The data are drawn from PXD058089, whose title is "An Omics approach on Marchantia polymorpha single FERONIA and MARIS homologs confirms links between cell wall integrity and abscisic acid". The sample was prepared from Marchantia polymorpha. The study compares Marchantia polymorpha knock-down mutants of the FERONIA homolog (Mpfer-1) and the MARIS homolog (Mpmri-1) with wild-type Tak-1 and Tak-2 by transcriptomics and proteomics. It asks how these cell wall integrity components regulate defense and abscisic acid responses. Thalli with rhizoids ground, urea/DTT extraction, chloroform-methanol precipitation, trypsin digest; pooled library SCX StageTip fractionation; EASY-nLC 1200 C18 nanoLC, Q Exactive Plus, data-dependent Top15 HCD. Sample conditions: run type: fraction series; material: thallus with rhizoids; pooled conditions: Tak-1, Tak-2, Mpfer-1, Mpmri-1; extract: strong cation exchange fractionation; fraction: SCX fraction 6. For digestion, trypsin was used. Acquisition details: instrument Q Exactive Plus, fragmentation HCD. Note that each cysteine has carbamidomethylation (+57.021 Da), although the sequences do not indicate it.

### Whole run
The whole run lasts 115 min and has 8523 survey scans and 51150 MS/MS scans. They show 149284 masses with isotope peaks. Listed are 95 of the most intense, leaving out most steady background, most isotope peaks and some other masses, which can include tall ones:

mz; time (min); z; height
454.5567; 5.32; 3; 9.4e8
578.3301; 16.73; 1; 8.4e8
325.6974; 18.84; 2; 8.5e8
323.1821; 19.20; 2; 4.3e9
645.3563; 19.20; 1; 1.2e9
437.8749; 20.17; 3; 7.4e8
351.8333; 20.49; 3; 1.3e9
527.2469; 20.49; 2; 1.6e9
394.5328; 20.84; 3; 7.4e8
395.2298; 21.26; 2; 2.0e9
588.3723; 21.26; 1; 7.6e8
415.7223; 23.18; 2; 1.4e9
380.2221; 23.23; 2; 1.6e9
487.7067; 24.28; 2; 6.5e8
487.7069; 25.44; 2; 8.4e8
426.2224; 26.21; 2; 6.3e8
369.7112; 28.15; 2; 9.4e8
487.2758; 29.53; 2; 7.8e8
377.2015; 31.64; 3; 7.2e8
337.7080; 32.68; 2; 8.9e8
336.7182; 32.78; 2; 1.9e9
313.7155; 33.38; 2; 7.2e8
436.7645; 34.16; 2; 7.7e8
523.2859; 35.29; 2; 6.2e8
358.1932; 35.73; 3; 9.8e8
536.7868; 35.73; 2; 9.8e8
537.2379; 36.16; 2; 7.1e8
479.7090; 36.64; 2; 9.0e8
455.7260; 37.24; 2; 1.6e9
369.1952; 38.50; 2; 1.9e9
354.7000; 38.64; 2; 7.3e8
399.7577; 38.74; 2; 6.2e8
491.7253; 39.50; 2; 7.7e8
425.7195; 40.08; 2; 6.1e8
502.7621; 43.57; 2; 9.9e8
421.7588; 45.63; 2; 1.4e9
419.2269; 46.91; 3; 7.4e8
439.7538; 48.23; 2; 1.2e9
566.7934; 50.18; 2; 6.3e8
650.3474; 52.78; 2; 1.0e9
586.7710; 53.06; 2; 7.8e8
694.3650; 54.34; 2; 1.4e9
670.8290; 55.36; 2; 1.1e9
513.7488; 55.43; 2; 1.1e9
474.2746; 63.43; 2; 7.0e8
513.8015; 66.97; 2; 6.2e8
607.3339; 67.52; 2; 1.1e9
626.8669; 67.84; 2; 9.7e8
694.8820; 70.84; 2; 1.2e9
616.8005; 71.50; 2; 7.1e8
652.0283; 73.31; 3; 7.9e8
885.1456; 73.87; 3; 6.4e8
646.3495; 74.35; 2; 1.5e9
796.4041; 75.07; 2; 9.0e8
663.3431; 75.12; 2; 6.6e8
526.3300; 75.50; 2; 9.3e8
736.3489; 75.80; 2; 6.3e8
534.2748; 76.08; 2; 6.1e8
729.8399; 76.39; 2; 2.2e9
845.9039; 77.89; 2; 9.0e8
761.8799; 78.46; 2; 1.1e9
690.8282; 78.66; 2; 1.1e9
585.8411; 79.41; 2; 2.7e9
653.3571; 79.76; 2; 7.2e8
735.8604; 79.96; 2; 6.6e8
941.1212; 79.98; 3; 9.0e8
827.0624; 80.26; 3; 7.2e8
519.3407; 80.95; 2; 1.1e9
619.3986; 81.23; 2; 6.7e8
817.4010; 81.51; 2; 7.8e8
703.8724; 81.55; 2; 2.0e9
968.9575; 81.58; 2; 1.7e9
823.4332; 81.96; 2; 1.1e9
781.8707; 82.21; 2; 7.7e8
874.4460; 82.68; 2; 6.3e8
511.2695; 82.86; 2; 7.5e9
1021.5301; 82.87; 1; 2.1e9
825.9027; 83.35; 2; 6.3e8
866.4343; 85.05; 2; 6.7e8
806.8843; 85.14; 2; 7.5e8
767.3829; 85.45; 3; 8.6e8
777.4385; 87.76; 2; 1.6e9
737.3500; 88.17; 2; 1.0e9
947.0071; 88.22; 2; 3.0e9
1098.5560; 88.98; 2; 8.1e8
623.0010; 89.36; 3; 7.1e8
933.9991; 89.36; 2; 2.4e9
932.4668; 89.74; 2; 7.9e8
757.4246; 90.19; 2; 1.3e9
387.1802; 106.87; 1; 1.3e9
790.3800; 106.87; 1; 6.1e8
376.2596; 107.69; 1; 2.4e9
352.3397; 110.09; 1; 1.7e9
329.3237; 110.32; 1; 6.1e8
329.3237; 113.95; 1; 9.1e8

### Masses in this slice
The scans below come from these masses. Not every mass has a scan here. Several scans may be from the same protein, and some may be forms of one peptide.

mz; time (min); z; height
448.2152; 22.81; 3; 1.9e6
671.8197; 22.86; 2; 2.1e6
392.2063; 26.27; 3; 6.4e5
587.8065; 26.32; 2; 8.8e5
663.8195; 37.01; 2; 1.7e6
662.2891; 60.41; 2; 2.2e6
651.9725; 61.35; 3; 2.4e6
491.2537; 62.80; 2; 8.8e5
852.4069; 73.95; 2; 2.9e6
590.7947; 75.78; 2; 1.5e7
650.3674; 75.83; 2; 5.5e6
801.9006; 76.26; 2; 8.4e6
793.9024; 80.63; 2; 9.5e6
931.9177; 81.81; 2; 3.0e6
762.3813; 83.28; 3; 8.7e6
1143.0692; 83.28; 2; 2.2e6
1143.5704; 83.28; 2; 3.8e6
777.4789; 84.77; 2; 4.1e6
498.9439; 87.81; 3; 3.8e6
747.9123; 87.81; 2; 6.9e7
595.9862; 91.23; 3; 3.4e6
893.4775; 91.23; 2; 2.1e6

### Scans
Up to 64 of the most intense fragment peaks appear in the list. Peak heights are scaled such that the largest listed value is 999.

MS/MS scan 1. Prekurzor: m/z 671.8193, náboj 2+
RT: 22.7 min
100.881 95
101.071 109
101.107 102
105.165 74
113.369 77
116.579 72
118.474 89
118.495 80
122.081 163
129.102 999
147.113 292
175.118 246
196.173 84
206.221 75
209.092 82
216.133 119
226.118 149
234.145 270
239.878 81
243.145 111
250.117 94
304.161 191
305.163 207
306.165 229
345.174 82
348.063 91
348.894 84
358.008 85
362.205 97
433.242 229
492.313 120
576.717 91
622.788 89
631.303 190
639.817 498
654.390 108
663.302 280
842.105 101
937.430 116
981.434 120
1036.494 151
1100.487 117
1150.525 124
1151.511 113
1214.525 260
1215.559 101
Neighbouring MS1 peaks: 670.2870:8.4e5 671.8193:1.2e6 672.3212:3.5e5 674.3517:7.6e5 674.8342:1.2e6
Matched peaks: 147.113 -> y1 +K, 234.145 -> y2 +S, 362.205 -> y3 +Q, 433.242 -> y4 +A, 937.430 -> y8, 1100.487 -> y9 +Y, 1214.525 -> y10 +N, 243.145 -> b2 +KN, 981.434 -> b8, 129.102 -> y1-H2O, 216.133 -> y2-H2O, 345.174 -> y3-NH3, 1036.494 -> y9-CH4SO, 226.118 -> b2-NH3, 101.107 -> a1, 639.817 -> prec-CH4SO++, 663.302 -> prec-NH3++, 101.071 -> imm(Q)
Peptide matches: {"KNYDEM[+15.9949]LAQSK": "99%"}
Protein: ATP-dependent Clp protease proteolytic subunit (AXG93_4735s1030, A0A176WNJ4)

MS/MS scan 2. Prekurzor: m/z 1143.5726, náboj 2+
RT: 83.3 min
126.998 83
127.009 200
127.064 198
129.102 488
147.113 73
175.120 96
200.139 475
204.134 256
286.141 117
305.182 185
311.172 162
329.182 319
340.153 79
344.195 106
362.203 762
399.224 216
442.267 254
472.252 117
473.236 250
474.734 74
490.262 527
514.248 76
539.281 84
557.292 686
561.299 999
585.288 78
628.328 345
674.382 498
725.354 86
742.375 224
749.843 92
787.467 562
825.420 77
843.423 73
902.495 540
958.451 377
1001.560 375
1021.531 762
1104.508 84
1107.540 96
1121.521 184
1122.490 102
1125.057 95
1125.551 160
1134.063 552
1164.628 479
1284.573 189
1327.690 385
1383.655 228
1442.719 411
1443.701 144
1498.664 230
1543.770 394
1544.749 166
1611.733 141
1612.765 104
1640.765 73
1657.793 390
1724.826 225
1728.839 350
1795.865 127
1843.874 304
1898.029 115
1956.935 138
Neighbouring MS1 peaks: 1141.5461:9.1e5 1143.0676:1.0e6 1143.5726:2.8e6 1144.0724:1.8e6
Matched peaks: 147.113 -> y1 +K, 204.134 -> y2 +G, 305.182 -> y3 +T, 362.203 -> y4 +G, 490.262 -> y5 +Q, 561.299 -> y6 +A, 674.382 -> y7 +L, 787.467 -> y8 +L, 902.495 -> y9 +D, 1001.560 -> y10 +V, 1164.628 -> y11 +Y, 1327.690 -> y12 +Y, 1442.719 -> y13 +D, 1543.770 -> y14 +T, 1657.793 -> y15 +N, 1728.839 -> y16 +A, 1843.874 -> y17 +D, 1956.935 -> y18 +L, 1107.540 -> y20++ +KE, 200.139 -> b2 +AK, 329.182 -> b3 +E, 442.267 -> b4 +L, 557.292 -> b5 +D, 628.328 -> b6 +A, 742.375 -> b7 +N, 843.423 -> b8 +T, 958.451 -> b9 +D, 1121.521 -> b10 +Y, 1284.573 -> b11 +Y, 1383.655 -> b12 +V, 1498.664 -> b13 +D, 749.843 -> b13++, 1611.733 -> b14 +L, 1724.826 -> b15 +L, 1795.865 -> b16 +A, 129.102 -> y1-H2O, 344.195 -> y4-H2O, 472.252 -> y5-H2O, 473.236 -> y5-NH3, 1640.765 -> y15-NH3, 311.172 -> b3-H2O, 539.281 -> b5-H2O, 725.354 -> b7-NH3, 825.420 -> b8-H2O, 1134.063 -> prec-H2O++
Peptide matches: {"AKELDANTDYYVDLLAQGTGK with an M+1 precursor": "99%"}
Protein: ATP-dependent Clp protease proteolytic subunit (AXG93_4735s1030, A0A176WNJ4)

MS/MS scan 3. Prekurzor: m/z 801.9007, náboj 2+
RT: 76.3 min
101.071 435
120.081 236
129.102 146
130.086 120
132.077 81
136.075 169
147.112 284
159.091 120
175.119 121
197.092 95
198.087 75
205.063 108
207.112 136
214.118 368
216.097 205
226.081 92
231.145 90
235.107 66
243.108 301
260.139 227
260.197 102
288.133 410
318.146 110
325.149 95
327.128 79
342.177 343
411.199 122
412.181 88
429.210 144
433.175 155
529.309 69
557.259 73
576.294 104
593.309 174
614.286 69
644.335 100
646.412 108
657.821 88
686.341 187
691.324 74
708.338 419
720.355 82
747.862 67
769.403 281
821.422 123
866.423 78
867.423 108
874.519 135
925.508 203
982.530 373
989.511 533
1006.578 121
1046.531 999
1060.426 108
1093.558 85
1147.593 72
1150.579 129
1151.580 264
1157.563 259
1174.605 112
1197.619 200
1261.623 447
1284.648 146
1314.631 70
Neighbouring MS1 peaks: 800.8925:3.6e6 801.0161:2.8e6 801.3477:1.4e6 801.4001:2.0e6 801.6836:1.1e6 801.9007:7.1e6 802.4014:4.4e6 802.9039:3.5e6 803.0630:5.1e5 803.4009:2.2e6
Matched peaks: 147.112 -> y1 +K, 260.197 -> y2 +I, 593.309 -> y4 +M[+15.9949]W, 708.338 -> y5 +D, 821.422 -> y6 +I, 989.511 -> y8 +PA, 1046.531 -> y9 +G, 1261.623 -> y11 +SQ, 214.118 -> b2 +VN, 342.177 -> b3 +Q, 429.210 -> b4 +S, 614.286 -> b6 +QG, 129.102 -> y1-H2O, 130.086 -> y1-NH3, 529.309 -> y4-CH4SO, 644.335 -> y5-CH4SO, 925.508 -> y8-CH4SO, 982.530 -> y9-CH4SO, 1157.563 -> y10-NH3, 1197.619 -> y11-CH4SO, 686.341 -> y12-H2O++, 197.092 -> b2-NH3, 325.149 -> b3-NH3, 411.199 -> b4-H2O, 412.181 -> b4-NH3, 198.087 -> internal QS-H2O, 216.097 -> internal QS, 243.108 -> internal NQ, 101.071 -> imm(Q), 159.091 -> imm(W)
Peptide matches: {"VNQSQGPAIDM[+15.9949]WIK": "99%"}
Protein: ATP-dependent Clp protease proteolytic subunit (AXG93_4735s1030, A0A176WNJ4)

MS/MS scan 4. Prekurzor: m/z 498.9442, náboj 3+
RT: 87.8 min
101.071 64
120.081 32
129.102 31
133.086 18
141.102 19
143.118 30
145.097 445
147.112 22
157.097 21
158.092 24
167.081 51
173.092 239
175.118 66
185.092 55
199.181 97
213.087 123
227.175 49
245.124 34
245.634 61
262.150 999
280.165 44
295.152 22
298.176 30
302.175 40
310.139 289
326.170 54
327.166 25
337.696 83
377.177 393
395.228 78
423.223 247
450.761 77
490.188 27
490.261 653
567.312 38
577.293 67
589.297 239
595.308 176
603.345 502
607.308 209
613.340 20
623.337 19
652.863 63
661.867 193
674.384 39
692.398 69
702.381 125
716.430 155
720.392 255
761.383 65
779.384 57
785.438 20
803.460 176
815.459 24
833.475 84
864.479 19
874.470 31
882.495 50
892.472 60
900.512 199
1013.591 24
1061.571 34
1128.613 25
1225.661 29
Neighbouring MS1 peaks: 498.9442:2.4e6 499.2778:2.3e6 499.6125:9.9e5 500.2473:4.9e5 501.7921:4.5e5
Matched peaks: 175.118 -> y1 +R, 262.150 -> y2 +S, 377.177 -> y3 +D, 490.261 -> y4 +L, 245.634 -> y4++, 603.345 -> y5 +L, 302.175 -> y5++, 716.430 -> y6 +L, 803.460 -> y7 +S, 900.512 -> y8 +P, 450.761 -> y8++, 1013.591 -> y9 +L, 1128.613 -> y10 +D, 1225.661 -> y11 +P, 613.340 -> y11++, 661.867 -> y12++ +P, 173.092 -> b2 +TA, 595.308 -> b6, 779.384 -> b8 +PS, 892.472 -> b9 +L, 158.092 -> y1-NH3, 245.124 -> y2-NH3, 882.495 -> y8-H2O, 652.863 -> y12-H2O++, 577.293 -> b6-H2O, 761.383 -> b8-H2O, 874.470 -> b9-H2O, 145.097 -> a2, 567.312 -> a6, 864.479 -> a9, 157.097 -> internal PS-CO, 167.081 -> internal PS-H2O, 185.092 -> internal PS, 199.181 -> internal LL-CO, 213.087 -> internal PD, 227.175 -> internal LL, 280.165 -> internal LPS-H2O, 298.176 -> internal LPS, 310.139 -> internal PPD, 326.170 -> internal PDL, 423.223 -> internal PPDL, 607.308 -> internal PPDLPS, 623.337 -> internal PDLPSL
Peptide matches: {"TAPPDLPSLLLDSR": "99%"}
Protein: ATP-dependent Clp protease proteolytic subunit (AXG93_4735s1030, A0A176WNJ4)

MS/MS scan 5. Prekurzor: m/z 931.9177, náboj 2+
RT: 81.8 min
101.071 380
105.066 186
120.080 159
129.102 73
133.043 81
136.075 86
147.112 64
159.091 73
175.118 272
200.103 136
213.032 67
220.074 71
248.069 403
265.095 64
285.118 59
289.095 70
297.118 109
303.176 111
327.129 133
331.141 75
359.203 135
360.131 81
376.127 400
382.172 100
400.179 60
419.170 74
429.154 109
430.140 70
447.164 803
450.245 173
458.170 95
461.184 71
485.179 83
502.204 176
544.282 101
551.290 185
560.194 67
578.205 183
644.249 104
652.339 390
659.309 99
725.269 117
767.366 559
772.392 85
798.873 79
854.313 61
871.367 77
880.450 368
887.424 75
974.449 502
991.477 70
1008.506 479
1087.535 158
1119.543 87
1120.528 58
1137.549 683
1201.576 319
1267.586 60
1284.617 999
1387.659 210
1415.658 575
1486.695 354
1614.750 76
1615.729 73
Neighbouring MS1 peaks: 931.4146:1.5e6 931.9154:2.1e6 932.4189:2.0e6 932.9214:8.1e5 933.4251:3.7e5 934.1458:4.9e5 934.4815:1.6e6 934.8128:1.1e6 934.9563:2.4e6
Matched peaks: 175.118 -> y1 +R, 359.203 -> y3 +PS, 544.282 -> y5 +NA, 659.309 -> y6 +D, 772.392 -> y7 +L, 887.424 -> y8 +D, 974.449 -> y9 +S, 1087.535 -> y10 +I, 1201.576 -> y11 +N, 1387.659 -> y12 +W, 327.129 -> b4-H2O, 458.170 -> b5-H2O, 644.249 -> b6-H2O, 871.367 -> b8-H2O, 159.091 -> imm(W)
Peptide matches: {"EGTGMWNISDLDNAPSR": "99%"}
Protein: ATP-dependent Clp protease proteolytic subunit (AXG93_4735s1030, A0A176WNJ4)
Likely co-fragmented peptide: SCQAMFEQIDTTFQR, 2+, precursor 931.41. Ions: 248.069 -> b2, 303.176 -> y2, 376.127 -> b3, 447.164 -> b4, 450.245 -> y3, 551.290 -> y4, 578.205 -> b5, 652.339 -> y5, 725.269 -> b6, 767.366 -> y6, 854.313 -> b7, 880.450 -> y7, 1008.506 -> y8, 1137.549 -> y9, 1284.617 -> y10, 1415.658 -> y11, 1486.695 -> y12, 1614.750 -> y13

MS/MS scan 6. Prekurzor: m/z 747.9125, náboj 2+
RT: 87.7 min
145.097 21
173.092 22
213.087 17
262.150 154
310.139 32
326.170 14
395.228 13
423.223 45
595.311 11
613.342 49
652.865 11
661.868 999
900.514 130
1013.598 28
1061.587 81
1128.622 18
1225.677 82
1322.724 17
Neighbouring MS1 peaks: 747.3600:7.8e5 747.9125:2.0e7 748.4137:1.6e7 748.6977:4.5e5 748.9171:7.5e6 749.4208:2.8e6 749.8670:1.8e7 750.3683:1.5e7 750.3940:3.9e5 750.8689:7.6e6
Same neutral mass as scan 4, in a different charge state and at about the same time. The peaks in common include scan 4's b6, y2, y8, y9, y10, y11, y11++ and y12++.
Matched peaks: 262.150 -> y2 +SR, 900.514 -> y8, 1013.598 -> y9 +L, 1128.622 -> y10 +D, 1225.677 -> y11 +P, 613.342 -> y11++, 1322.724 -> y12 +P, 661.868 -> y12++, 173.092 -> b2 +TA, 595.311 -> b6, 652.865 -> y12-H2O++, 145.097 -> a2, 213.087 -> internal PD, 310.139 -> internal PPD, 326.170 -> internal PDL, 423.223 -> internal PPDL
Peptide matches: {"TAPPDLPSLLLDSR": "90%"}
Protein: ATP-dependent Clp protease proteolytic subunit (AXG93_4735s1030, A0A176WNJ4)

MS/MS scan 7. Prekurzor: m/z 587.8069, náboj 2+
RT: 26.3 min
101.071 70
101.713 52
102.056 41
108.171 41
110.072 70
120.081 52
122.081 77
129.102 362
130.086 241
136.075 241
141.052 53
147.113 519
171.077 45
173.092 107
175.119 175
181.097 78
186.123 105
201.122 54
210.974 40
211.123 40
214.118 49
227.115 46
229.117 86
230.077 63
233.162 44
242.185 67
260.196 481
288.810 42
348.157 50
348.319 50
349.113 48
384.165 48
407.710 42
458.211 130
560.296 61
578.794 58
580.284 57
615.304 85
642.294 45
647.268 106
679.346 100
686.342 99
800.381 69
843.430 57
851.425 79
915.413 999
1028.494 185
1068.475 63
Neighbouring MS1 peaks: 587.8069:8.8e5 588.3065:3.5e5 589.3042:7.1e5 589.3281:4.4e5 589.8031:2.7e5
Matched peaks: 147.113 -> y1 +K, 260.196 -> y2 +I, 560.296 -> y5 +AND, 615.304 -> b5, 686.342 -> b6 +A, 800.381 -> b7 +N, 915.413 -> b8 +D, 458.211 -> b8++, 1028.494 -> b9 +I, 129.102 -> y1-H2O, 130.086 -> y1-NH3, 242.185 -> y2-H2O, 227.115 -> b2-NH3, 578.794 -> prec-H2O++, 201.122 -> internal DI-CO, 229.117 -> internal DI, 230.077 -> internal ND, 102.056 -> imm(E)
Peptide matches: {"SREEIANDIK": "99%"}
Protein: ATP-dependent Clp protease proteolytic subunit (AXG93_4735s1030, A0A176WNJ4)

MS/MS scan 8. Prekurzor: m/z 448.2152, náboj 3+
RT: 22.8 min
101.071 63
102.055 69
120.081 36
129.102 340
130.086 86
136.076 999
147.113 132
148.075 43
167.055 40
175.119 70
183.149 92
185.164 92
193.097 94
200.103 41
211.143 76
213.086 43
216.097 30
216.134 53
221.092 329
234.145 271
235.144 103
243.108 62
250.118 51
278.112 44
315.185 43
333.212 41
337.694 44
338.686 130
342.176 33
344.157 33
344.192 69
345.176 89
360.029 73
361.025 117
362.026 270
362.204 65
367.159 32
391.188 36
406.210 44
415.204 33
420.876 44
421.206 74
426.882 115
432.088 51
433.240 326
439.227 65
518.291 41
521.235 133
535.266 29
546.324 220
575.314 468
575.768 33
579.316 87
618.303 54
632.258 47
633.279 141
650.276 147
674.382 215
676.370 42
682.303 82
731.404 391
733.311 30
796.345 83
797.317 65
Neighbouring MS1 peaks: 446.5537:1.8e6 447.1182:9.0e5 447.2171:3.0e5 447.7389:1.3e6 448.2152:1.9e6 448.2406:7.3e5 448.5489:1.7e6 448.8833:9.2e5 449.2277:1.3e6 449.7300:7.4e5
The same neutral mass as scan 1, in a different charge state and at about the same time. Shared peaks include scan 1's y1, y2, y3 and y4.
Matched peaks: 147.113 -> y1 +K, 234.145 -> y2 +S, 362.204 -> y3 +Q, 433.240 -> y4 +A, 546.324 -> y5 +L, 406.210 -> b3 +KNY, 521.235 -> b4 +D, 650.276 -> b5 +E, 797.317 -> b6 +M[+15.9949], 129.102 -> y1-H2O, 130.086 -> y1-NH3, 216.134 -> y2-H2O, 344.192 -> y3-H2O, 345.176 -> y3-NH3, 733.311 -> b6-CH4SO, 426.882 -> prec-CH4SO+++, 101.071 -> imm(Q), 102.055 -> imm(E), 136.076 -> imm(Y)
Peptide matches: {"KNYDEM[+15.9949]LAQSK": "99%"}
Protein: ATP-dependent Clp protease proteolytic subunit (AXG93_4735s1030, A0A176WNJ4)

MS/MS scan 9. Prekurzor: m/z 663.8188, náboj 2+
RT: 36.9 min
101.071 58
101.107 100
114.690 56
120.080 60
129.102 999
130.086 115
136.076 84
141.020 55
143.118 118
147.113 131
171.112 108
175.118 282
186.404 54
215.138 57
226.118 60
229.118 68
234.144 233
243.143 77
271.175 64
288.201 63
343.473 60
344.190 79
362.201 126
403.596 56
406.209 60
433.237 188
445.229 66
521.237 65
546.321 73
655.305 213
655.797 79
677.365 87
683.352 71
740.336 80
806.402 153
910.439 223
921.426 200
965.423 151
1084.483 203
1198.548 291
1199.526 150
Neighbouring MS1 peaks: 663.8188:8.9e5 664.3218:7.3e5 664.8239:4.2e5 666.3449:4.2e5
Against scan 8, this peptide measures about 16.00 Da lighter. Recurring here: that scan's b3, b4, y1, y2, y3, y4 and y5.
Matched peaks: 147.113 -> y1 +K, 234.144 -> y2 +S, 362.201 -> y3 +Q, 433.237 -> y4 +A, 546.321 -> y5 +L, 677.365 -> y6 +M, 806.402 -> y7 +E, 921.426 -> y8 +D, 1084.483 -> y9 +Y, 1198.548 -> y10 +N, 243.143 -> b2 +KN, 406.209 -> b3 +Y, 521.237 -> b4 +D, 965.423 -> b8, 129.102 -> y1-H2O, 130.086 -> y1-NH3, 344.190 -> y3-H2O, 226.118 -> b2-NH3, 101.107 -> a1, 655.305 -> prec-NH3++, 101.071 -> imm(Q), 136.076 -> imm(Y)
Peptide matches: {"KNYDEMLAQSK": "99%"}
Protein: ATP-dependent Clp protease proteolytic subunit (AXG93_4735s1030, A0A176WNJ4)

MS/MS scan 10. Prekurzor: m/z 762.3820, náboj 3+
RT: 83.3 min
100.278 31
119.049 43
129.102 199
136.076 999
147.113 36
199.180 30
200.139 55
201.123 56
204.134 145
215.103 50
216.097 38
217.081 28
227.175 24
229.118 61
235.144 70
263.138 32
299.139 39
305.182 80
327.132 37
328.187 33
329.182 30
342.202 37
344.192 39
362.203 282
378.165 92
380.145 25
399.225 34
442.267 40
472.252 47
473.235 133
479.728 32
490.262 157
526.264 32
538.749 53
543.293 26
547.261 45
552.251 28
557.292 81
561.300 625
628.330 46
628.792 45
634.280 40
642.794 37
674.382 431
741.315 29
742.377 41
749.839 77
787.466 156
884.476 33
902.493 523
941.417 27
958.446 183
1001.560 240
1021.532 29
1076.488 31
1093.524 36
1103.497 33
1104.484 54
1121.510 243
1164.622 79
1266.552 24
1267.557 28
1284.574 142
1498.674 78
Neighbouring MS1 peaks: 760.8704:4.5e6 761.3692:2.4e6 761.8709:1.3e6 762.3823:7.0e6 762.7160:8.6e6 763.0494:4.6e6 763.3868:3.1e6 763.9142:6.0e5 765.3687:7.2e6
Matched peaks: 147.113 -> y1 +K, 204.134 -> y2 +G, 305.182 -> y3 +T, 362.203 -> y4 +G, 490.262 -> y5 +Q, 561.300 -> y6 +A, 674.382 -> y7 +L, 787.466 -> y8 +L, 902.493 -> y9 +D, 1001.560 -> y10 +V, 1164.622 -> y11 +Y, 200.139 -> b2 +AK, 329.182 -> b3 +E, 442.267 -> b4 +L, 557.292 -> b5 +D, 628.330 -> b6 +A, 742.377 -> b7 +N, 958.446 -> b9 +TD, 479.728 -> b9++, 1121.510 -> b10 +Y, 1284.574 -> b11 +Y, 642.794 -> b11++, 1498.674 -> b13 +VD, 749.839 -> b13++, 129.102 -> y1-H2O, 344.192 -> y4-H2O, 472.252 -> y5-H2O, 473.235 -> y5-NH3, 543.293 -> y6-H2O, 884.476 -> y9-H2O, 941.417 -> b9-NH3, 1103.497 -> b10-H2O, 1104.484 -> b10-NH3, 552.251 -> b10-H2O++, 1266.552 -> b11-H2O, 1267.557 -> b11-NH3, 634.280 -> b11-NH3++, 199.180 -> internal LL-CO, 201.123 -> internal LD-CO, 215.103 -> internal VD, 216.097 -> internal NT, 217.081 -> internal TD, 227.175 -> internal LL, 229.118 -> internal LD, 235.144 -> internal YV-CO, 263.138 -> internal YV, 299.139 -> internal YY-CO, 327.132 -> internal YY, 328.187 -> internal VDL, 342.202 -> internal DLL, 378.165 -> internal YVD, 380.145 -> internal TDY, 136.076 -> imm(Y)
Peptide matches: {"AKELDANTDYYVDLLAQGTGK": "99%"}
Protein: ATP-dependent Clp protease proteolytic subunit (AXG93_4735s1030, A0A176WNJ4)

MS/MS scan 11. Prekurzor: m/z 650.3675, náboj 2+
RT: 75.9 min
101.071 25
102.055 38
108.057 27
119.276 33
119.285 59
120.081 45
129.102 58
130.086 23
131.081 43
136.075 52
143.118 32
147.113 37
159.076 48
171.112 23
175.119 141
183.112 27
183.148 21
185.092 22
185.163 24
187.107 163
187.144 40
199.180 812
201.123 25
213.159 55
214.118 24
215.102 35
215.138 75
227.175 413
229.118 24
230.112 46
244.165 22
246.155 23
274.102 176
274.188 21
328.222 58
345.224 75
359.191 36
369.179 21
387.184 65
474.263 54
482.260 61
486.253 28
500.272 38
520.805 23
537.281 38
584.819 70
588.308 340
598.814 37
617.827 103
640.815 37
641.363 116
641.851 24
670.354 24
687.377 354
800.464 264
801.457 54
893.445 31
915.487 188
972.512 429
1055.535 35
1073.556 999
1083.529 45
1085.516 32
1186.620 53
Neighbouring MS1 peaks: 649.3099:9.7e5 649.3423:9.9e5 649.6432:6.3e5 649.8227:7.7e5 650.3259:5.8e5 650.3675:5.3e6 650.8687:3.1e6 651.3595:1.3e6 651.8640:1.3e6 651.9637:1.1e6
Matched peaks: 175.119 -> y1 +R, 274.188 -> y2 +V, 345.224 -> y3 +A, 474.263 -> y4 +E, 588.308 -> y5 +N, 687.377 -> y6 +V, 800.464 -> y7 +L, 915.487 -> y8 +D, 972.512 -> y9 +G, 1073.556 -> y10 +T, 537.281 -> y10++, 227.175 -> b2 +LL, 328.222 -> b3 +T, 500.272 -> b5 +GD, 670.354 -> y6-NH3, 1055.535 -> y10-H2O, 584.819 -> y11-H2O++, 482.260 -> b5-H2O, 199.180 -> a2, 641.363 -> prec-H2O++, 641.851 -> prec-NH3++, 131.081 -> internal TG-CO, 143.118 -> internal AV-CO, 159.076 -> internal TG, 171.112 -> internal AV, 185.163 -> internal LV-CO, 187.144 -> internal LT-CO, 201.123 -> internal DL-CO, 213.159 -> internal LV, 214.118 -> internal VN, 215.138 -> internal LT, 229.118 -> internal DL, 274.102 -> internal TGD, 387.184 -> internal LTGD, 102.055 -> imm(E)
Peptide matches: {"LLTGDLVNEAVR": "99%"}
Protein: Nuclear pore complex protein (Mp_3g23360, A0AAF6B3Y2)

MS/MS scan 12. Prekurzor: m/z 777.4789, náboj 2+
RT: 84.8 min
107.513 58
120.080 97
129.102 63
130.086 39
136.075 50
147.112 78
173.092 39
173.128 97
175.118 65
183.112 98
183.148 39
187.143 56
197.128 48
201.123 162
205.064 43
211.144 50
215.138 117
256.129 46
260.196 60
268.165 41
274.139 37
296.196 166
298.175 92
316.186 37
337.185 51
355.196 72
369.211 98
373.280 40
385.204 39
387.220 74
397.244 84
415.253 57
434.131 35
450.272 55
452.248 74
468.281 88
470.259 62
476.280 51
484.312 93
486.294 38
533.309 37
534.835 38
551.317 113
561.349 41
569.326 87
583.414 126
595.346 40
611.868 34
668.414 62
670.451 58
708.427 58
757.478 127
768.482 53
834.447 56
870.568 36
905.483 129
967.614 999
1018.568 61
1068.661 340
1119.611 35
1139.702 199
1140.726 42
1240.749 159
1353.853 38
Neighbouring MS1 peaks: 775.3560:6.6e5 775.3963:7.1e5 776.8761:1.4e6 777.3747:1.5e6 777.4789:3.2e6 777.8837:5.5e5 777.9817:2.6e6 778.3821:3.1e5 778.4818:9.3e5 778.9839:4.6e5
Matched peaks: 147.112 -> y1 +K, 260.196 -> y2 +L, 373.280 -> y3 +I, 583.414 -> y5 +PI, 670.451 -> y6 +S, 757.478 -> y7 +S, 870.568 -> y8 +I, 967.614 -> y9 +P, 484.312 -> y9++, 1068.661 -> y10 +T, 534.835 -> y10++, 1139.702 -> y11 +A, 1240.749 -> y12 +T, 201.123 -> b2 +VT, 415.253 -> b4 +LT, 486.294 -> b5 +A, 129.102 -> y1-H2O, 130.086 -> y1-NH3, 561.349 -> y11-H2O++, 611.868 -> y12-H2O++, 668.414 -> y13-H2O++, 183.112 -> b2-H2O, 296.196 -> b3-H2O, 397.244 -> b4-H2O, 468.281 -> b5-H2O, 569.326 -> b6-H2O, 173.128 -> a2, 173.092 -> internal TA, 183.148 -> internal PI-CO, 187.143 -> internal TL-CO, 197.128 -> internal TL-H2O, 211.144 -> internal PI, 215.138 -> internal TL, 256.129 -> internal TAT-H2O, 274.139 -> internal TAT, 298.175 -> internal PIS, 316.186 -> internal TLT, 385.204 -> internal PISS, 387.220 -> internal TLTA, 595.346 -> internal PISSPI
Peptide matches: {"VTLTATPISSPIILK": "99%"}
Protein: Nuclear pore complex protein (Mp_3g23360, A0AAF6B3Y2)
Likely co-fragmented peptide: M[+15.9949]GNDTIANMITSIR, 2+, precursor 776.88. Ions: 175.118 -> y1, 205.064 -> b2, 434.131 -> b4, 476.280 -> y4, 834.447 -> y7, 905.483 -> y8, 1018.568 -> y9, 1119.611 -> y10

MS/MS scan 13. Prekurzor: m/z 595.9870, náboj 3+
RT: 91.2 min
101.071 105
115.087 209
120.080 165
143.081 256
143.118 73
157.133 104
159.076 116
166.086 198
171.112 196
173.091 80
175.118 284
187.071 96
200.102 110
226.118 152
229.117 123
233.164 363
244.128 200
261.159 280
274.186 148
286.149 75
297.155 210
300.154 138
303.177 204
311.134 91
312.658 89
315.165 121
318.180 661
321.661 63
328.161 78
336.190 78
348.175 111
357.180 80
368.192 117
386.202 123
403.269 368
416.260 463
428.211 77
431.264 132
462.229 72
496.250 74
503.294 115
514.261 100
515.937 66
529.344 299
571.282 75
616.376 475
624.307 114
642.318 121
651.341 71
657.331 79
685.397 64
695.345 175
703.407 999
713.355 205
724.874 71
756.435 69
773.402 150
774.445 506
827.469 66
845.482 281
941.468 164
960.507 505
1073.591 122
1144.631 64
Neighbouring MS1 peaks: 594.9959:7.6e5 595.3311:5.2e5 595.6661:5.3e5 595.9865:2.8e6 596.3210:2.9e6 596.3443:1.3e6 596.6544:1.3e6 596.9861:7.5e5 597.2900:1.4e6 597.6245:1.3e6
Matched peaks: 175.118 -> y1 +R, 303.177 -> y2 +Q, 416.260 -> y3 +L, 529.344 -> y4 +L, 616.376 -> y5 +S, 703.407 -> y6 +S, 774.445 -> y7 +A, 845.482 -> y8 +A, 960.507 -> y9 +D, 1073.591 -> y10 +L, 1144.631 -> y11 +A, 143.081 -> b2 +AA, 244.128 -> b3 +T, 315.165 -> b4 +A, 386.202 -> b5 +A, 514.261 -> b6 +Q, 642.318 -> b7 +Q, 713.355 -> b8 +A, 941.468 -> b10 +LD, 286.149 -> y2-NH3, 685.397 -> y6-H2O, 756.435 -> y7-H2O, 827.469 -> y8-H2O, 226.118 -> b3-H2O, 297.155 -> b4-H2O, 368.192 -> b5-H2O, 496.250 -> b6-H2O, 624.307 -> b7-H2O, 695.345 -> b8-H2O, 115.087 -> a2, 159.076 -> internal AS, 173.091 -> internal AT, 187.071 -> internal DA, 200.102 -> internal AQ, 229.117 -> internal LD, 300.154 -> internal ALD, 328.161 -> internal AQQ, 428.211 -> internal QALD, 101.071 -> imm(Q)
Peptide matches: {"AATAAQQALDAASSLLQR": "99%"}
Protein: Nuclear pore complex protein (Mp_3g23360, A0AAF6B3Y2)

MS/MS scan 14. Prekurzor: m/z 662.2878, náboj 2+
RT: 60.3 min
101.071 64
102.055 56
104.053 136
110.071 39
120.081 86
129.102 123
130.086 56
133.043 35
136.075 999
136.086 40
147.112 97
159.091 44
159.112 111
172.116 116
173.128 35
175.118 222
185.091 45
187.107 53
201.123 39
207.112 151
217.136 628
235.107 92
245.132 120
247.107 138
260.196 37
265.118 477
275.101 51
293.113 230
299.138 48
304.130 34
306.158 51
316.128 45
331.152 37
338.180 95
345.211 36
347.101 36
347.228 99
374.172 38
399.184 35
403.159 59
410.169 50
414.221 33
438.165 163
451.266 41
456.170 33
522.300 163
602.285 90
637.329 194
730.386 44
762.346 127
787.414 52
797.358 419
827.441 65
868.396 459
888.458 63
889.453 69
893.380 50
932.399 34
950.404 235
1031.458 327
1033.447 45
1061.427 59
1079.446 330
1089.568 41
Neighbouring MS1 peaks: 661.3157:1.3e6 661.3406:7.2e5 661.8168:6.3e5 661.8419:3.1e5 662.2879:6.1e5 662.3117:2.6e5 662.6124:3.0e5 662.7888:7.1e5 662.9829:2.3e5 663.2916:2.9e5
Matched peaks: 175.118 -> y1 +R, 338.180 -> y2 +Y, 451.266 -> y3 +L, 522.300 -> y4 +A, 637.329 -> y5 +D, 797.358 -> y6 +C, 399.184 -> y6++, 868.396 -> y7 +A, 1031.458 -> y8 +Y, 293.113 -> b2 +EY, 275.101 -> b2-H2O, 438.165 -> b3-H2O, 102.055 -> a1, 265.118 -> a2, 207.112 -> internal YA-CO, 235.107 -> internal YA, 347.101 -> internal ACD, 133.043 -> imm(C(cam)), 136.075 -> imm(Y)
Peptide matches: {"EYYACDALYR": "99%"}
Protein: Nuclear pore complex protein (Mp_3g23360, A0AAF6B3Y2)

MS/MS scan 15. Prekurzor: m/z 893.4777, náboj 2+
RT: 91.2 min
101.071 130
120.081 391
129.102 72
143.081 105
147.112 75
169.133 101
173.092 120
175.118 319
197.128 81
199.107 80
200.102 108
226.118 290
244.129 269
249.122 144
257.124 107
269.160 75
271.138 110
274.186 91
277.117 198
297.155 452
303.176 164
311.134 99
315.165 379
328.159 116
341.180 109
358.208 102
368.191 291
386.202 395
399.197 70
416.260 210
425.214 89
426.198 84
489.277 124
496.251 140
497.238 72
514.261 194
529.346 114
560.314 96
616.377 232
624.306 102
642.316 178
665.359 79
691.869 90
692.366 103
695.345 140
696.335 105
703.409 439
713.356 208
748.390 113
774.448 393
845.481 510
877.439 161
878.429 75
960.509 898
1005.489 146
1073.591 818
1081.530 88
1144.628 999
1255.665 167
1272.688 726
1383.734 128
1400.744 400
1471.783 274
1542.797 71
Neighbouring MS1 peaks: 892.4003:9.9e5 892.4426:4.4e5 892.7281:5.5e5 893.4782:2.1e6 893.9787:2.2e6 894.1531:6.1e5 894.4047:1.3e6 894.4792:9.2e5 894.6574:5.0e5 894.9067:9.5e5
The same neutral mass as scan 13, in a different charge state and at about the same time. Recurring here: that scan's y4, y5, y6, y7, y8, y9, y10 and y11.
Matched peaks: 175.118 -> y1 +R, 303.176 -> y2 +Q, 416.260 -> y3 +L, 529.346 -> y4 +L, 616.377 -> y5 +S, 703.409 -> y6 +S, 774.448 -> y7 +A, 845.481 -> y8 +A, 960.509 -> y9 +D, 1073.591 -> y10 +L, 1144.628 -> y11 +A, 1272.688 -> y12 +Q, 1400.744 -> y13 +Q, 1471.783 -> y14 +A, 143.081 -> b2 +AA, 244.129 -> b3 +T, 315.165 -> b4 +A, 386.202 -> b5 +A, 514.261 -> b6 +Q, 642.316 -> b7 +Q, 713.356 -> b8 +A, 1255.665 -> y12-NH3, 691.869 -> y13-H2O++, 692.366 -> y13-NH3++, 226.118 -> b3-H2O, 297.155 -> b4-H2O, 368.191 -> b5-H2O, 496.251 -> b6-H2O, 497.238 -> b6-NH3, 624.306 -> b7-H2O, 695.345 -> b8-H2O, 696.335 -> b8-NH3, 358.208 -> a5, 173.092 -> internal AT, 200.102 -> internal AQ, 257.124 -> internal QQ, 271.138 -> internal AAQ, 328.159 -> internal AQQ, 399.197 -> internal AAQQ, 101.071 -> imm(Q)
Peptide matches: {"AATAAQQALDAASSLLQR": "99%"}
Protein: Nuclear pore complex protein (Mp_3g23360, A0AAF6B3Y2)

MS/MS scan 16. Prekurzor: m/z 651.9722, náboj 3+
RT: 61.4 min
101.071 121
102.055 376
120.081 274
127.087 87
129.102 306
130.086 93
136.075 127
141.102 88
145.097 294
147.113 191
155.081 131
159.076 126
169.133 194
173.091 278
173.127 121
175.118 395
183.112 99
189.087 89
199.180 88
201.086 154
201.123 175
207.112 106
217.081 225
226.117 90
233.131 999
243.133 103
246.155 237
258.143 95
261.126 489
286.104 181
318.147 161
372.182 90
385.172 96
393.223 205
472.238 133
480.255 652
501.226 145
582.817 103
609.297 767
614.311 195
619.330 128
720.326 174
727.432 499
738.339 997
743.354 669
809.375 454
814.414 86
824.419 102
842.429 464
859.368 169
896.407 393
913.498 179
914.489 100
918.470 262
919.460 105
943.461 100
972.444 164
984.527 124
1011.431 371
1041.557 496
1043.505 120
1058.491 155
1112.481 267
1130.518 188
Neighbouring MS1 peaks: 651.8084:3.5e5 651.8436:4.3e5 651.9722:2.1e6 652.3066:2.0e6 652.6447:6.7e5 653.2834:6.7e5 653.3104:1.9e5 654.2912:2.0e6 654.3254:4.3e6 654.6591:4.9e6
Matched peaks: 175.118 -> y1 +R, 246.155 -> y2 +A, 393.223 -> y3 +F, 480.255 -> y4 +S, 609.297 -> y5 +E, 738.339 -> y6 +E, 809.375 -> y7 +A, 896.407 -> y8 +S, 1011.431 -> y9 +D, 1112.481 -> y10 +T, 258.143 -> b2 +KE, 501.226 -> b4 +DQ, 614.311 -> b5 +L, 743.354 -> b6 +E, 372.182 -> b6++, 842.429 -> b7 +V, 943.461 -> b8 +T, 472.238 -> b8++, 1058.491 -> b9 +D, 720.326 -> y6-H2O, 824.419 -> b7-H2O, 159.076 -> internal SA, 173.091 -> internal AE-CO, 173.127 -> internal VT-CO, 183.112 -> internal VT-H2O, 189.087 -> internal TD-CO, 201.086 -> internal AE, 201.123 -> internal VT, 217.081 -> internal TD, 243.133 -> internal LE, 101.071 -> imm(Q), 102.055 -> imm(E), 120.081 -> imm(F)
Peptide matches: {"KEDQLEVTDSAEESFAR": "99%"}
Protein: Nuclear pore complex protein (Mp_3g23360, A0AAF6B3Y2)
Likely co-fragmented peptide: M[+15.9949]LGAADPQLLEK, 2+, precursor 651.34. Ions: 147.113 -> y1, 261.126 -> b2, 318.147 -> b3, 727.432 -> y6, 913.498 -> y8, 984.527 -> y9, 1041.557 -> y10

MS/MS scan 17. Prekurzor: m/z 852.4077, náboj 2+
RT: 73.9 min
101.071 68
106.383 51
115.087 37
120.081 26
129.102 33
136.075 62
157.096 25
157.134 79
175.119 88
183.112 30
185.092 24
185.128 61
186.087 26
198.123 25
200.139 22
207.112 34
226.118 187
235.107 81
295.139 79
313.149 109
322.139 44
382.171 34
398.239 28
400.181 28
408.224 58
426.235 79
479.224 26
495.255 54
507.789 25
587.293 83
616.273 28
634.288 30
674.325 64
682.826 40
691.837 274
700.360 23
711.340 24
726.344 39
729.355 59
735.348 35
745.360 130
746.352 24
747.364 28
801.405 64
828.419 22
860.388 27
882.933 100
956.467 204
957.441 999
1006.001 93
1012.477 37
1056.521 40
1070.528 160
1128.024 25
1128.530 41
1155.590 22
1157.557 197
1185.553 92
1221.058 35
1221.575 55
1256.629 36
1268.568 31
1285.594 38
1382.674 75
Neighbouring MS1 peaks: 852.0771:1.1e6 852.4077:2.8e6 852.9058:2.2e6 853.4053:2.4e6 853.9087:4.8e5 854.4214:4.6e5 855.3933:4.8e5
Matched peaks: 175.119 -> y1 +R, 587.293 -> y4 +PWE, 674.325 -> y5 +S, 745.360 -> y6 +A, 860.388 -> y7 +D, 957.441 -> y8 +P, 479.224 -> y8++, 1070.528 -> y9 +L, 1157.557 -> y10 +S, 1382.674 -> y12 +PQ, 691.837 -> y12++, 735.348 -> y13++ +S, 235.107 -> b2 +YA, 322.139 -> b3 +S, 634.288 -> b6 +PQS, 747.364 -> b7 +L, 682.826 -> y12-H2O++, 726.344 -> y13-H2O++, 616.273 -> b6-H2O, 729.355 -> b7-H2O, 1012.477 -> b10-H2O, 207.112 -> a2, 157.096 -> internal SP-CO, 185.092 -> internal SP, 198.123 -> internal PQ-CO, 226.118 -> internal PQ, 295.139 -> internal SPQ-H2O, 313.149 -> internal SPQ, 400.181 -> internal SPQS, 426.235 -> internal PQSL, 101.071 -> imm(Q), 136.075 -> imm(Y)
Peptide matches: {"YASPQSLPDASPWER": "99%"}
Protein: Nuclear pore complex protein (Mp_3g23360, A0AAF6B3Y2)

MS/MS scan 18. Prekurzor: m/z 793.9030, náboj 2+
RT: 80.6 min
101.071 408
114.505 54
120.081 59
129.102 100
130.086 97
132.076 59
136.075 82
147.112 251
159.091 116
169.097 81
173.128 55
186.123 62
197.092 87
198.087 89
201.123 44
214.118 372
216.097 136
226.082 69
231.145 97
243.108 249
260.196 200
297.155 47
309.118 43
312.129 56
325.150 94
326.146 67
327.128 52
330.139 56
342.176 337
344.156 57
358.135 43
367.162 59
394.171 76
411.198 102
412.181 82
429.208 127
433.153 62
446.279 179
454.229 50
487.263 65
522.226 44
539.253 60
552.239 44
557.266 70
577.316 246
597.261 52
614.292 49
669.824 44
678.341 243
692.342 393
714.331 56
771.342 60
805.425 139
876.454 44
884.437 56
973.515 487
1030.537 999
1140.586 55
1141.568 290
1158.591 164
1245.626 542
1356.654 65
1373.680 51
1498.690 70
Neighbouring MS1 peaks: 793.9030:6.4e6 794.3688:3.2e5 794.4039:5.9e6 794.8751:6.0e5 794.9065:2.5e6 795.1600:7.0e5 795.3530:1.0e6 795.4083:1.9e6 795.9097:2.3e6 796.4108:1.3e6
Compared with scan 3, this peptide measures about 16.00 Da lighter. The peaks in common include scan 3's b2, b3, b4, b6, y1 and y2. Shifted by that mass: scan 3's y4 to 577.316, y5 to 692.342, y6 to 805.425, y8 to 973.515, y9 to 1030.537.
Matched peaks: 147.112 -> y1 +K, 260.196 -> y2 +I, 446.279 -> y3 +W, 577.316 -> y4 +M, 692.342 -> y5 +D, 805.425 -> y6 +I, 876.454 -> y7 +A, 973.515 -> y8 +P, 487.263 -> y8++, 1030.537 -> y9 +G, 1158.591 -> y10 +Q, 1245.626 -> y11 +S, 1373.680 -> y12 +Q, 214.118 -> b2 +VN, 342.176 -> b3 +Q, 429.208 -> b4 +S, 557.266 -> b5 +Q, 614.292 -> b6 +G, 129.102 -> y1-H2O, 130.086 -> y1-NH3, 1140.586 -> y10-H2O, 1141.568 -> y10-NH3, 1356.654 -> y12-NH3, 678.341 -> y12-H2O++, 197.092 -> b2-NH3, 325.150 -> b3-NH3, 411.198 -> b4-H2O, 412.181 -> b4-NH3, 539.253 -> b5-H2O, 597.261 -> b6-NH3, 186.123 -> a2, 169.097 -> internal PA, 198.087 -> internal QS-H2O, 216.097 -> internal QS, 243.108 -> internal NQ, 312.129 -> internal NQS-H2O, 326.146 -> internal QSQ-H2O, 330.139 -> internal NQS, 344.156 -> internal QSQ, 433.153 -> internal DMW, 714.331 -> internal PAIDMW, 101.071 -> imm(Q), 159.091 -> imm(W)
Peptide matches: {"VNQSQGPAIDMWIK": "99%"}
Protein: ATP-dependent Clp protease proteolytic subunit (AXG93_4735s1030, A0A176WNJ4)

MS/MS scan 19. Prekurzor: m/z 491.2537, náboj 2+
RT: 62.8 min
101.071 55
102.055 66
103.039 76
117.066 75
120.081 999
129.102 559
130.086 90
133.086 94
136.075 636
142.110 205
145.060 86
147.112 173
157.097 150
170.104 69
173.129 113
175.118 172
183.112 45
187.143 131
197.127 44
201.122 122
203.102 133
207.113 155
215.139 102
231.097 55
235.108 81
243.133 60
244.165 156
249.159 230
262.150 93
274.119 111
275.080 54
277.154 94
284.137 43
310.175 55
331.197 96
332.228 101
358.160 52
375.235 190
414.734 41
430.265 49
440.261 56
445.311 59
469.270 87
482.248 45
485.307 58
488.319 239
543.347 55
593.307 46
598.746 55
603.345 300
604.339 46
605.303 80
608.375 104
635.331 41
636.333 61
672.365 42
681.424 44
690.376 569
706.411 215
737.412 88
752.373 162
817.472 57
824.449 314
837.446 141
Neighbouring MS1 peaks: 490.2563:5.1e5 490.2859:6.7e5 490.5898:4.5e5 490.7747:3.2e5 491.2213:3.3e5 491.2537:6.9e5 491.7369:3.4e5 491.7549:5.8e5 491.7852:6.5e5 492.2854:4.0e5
Matched peaks: 175.118 -> y1 +R, 262.150 -> y2 +S, 375.235 -> y3 +I, 488.319 -> y4 +I, 603.345 -> y5 +D, 690.376 -> y6 +S, 837.446 -> y7 +F, 145.060 -> b2 +GS, 672.365 -> y6-H2O, 274.119 -> b3-H2O, 117.066 -> a2, 482.248 -> prec-H2O++, 120.081 -> imm(F)
Peptide matches: {"GSFSDIISR": "99%"}
Protein: Nuclear pore complex protein (Mp_3g23360, A0AAF6B3Y2)
Likely co-fragmented peptide: LYYIVSPK, 2+, precursor 491.78. Ions: 147.112 -> y1, 244.165 -> y2, 277.154 -> b2, 331.197 -> y3, 430.265 -> y4, 543.347 -> y5, 706.411 -> y6

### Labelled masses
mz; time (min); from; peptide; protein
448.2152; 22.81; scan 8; KNYDEM[+15.9949]LAQSK; ATP-dependent Clp protease proteolytic subunit (A0A176WNJ4)
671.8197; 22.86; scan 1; KNYDEM[+15.9949]LAQSK; ATP-dependent Clp protease proteolytic subunit (A0A176WNJ4)
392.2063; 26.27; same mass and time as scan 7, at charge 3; SREEIANDIK; ATP-dependent Clp protease proteolytic subunit (A0A176WNJ4)
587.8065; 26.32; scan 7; SREEIANDIK; ATP-dependent Clp protease proteolytic subunit (A0A176WNJ4)
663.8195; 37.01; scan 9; KNYDEMLAQSK; ATP-dependent Clp protease proteolytic subunit (A0A176WNJ4)
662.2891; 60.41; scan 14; EYYACDALYR; Nuclear pore complex protein (A0AAF6B3Y2)
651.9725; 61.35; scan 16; KEDQLEVTDSAEESFAR; Nuclear pore complex protein (A0AAF6B3Y2)
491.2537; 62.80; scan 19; GSFSDIISR; Nuclear pore complex protein (A0AAF6B3Y2)
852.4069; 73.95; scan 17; YASPQSLPDASPWER; Nuclear pore complex protein (A0AAF6B3Y2)
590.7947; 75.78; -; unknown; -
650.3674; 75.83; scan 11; LLTGDLVNEAVR; Nuclear pore complex protein (A0AAF6B3Y2)
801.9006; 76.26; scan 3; VNQSQGPAIDM[+15.9949]WIK; ATP-dependent Clp protease proteolytic subunit (A0A176WNJ4)
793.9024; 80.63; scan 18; VNQSQGPAIDMWIK; ATP-dependent Clp protease proteolytic subunit (A0A176WNJ4)
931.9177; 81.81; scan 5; EGTGMWNISDLDNAPSR; ATP-dependent Clp protease proteolytic subunit (A0A176WNJ4)
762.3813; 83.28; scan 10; AKELDANTDYYVDLLAQGTGK; ATP-dependent Clp protease proteolytic subunit (A0A176WNJ4)
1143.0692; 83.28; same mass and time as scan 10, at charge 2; AKELDANTDYYVDLLAQGTGK; ATP-dependent Clp protease proteolytic subunit (A0A176WNJ4)
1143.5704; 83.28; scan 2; AKELDANTDYYVDLLAQGTGK with an M+1 precursor; ATP-dependent Clp protease proteolytic subunit (A0A176WNJ4)
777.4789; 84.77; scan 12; VTLTATPISSPIILK; Nuclear pore complex protein (A0AAF6B3Y2)
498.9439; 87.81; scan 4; TAPPDLPSLLLDSR; ATP-dependent Clp protease proteolytic subunit (A0A176WNJ4)
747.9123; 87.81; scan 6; TAPPDLPSLLLDSR; ATP-dependent Clp protease proteolytic subunit (A0A176WNJ4)
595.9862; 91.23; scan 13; AATAAQQALDAASSLLQR; Nuclear pore complex protein (A0AAF6B3Y2)
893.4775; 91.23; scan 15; AATAAQQALDAASSLLQR; Nuclear pore complex protein (A0AAF6B3Y2)

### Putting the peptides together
- Scans 1, 2, 3, 4, 5, 6, 7, 8, 9, 10 and 18: 6 peptides of ATP-dependent Clp protease proteolytic subunit (AXG93_4735s1030, A0A176WNJ4). These scans cover residues 140-156, 177-190, 298-342 and 372-382 of its 401 residues.
- Scans 11, 12, 13, 14, 15, 16, 17 and 19: 7 peptides of Nuclear pore complex protein (Mp_3g23360, A0AAF6B3Y2). These scans cover residues 70-84, 135-149, 153-169, 539-550, 701-709, 832-841 and 866-883 of its 1126 residues.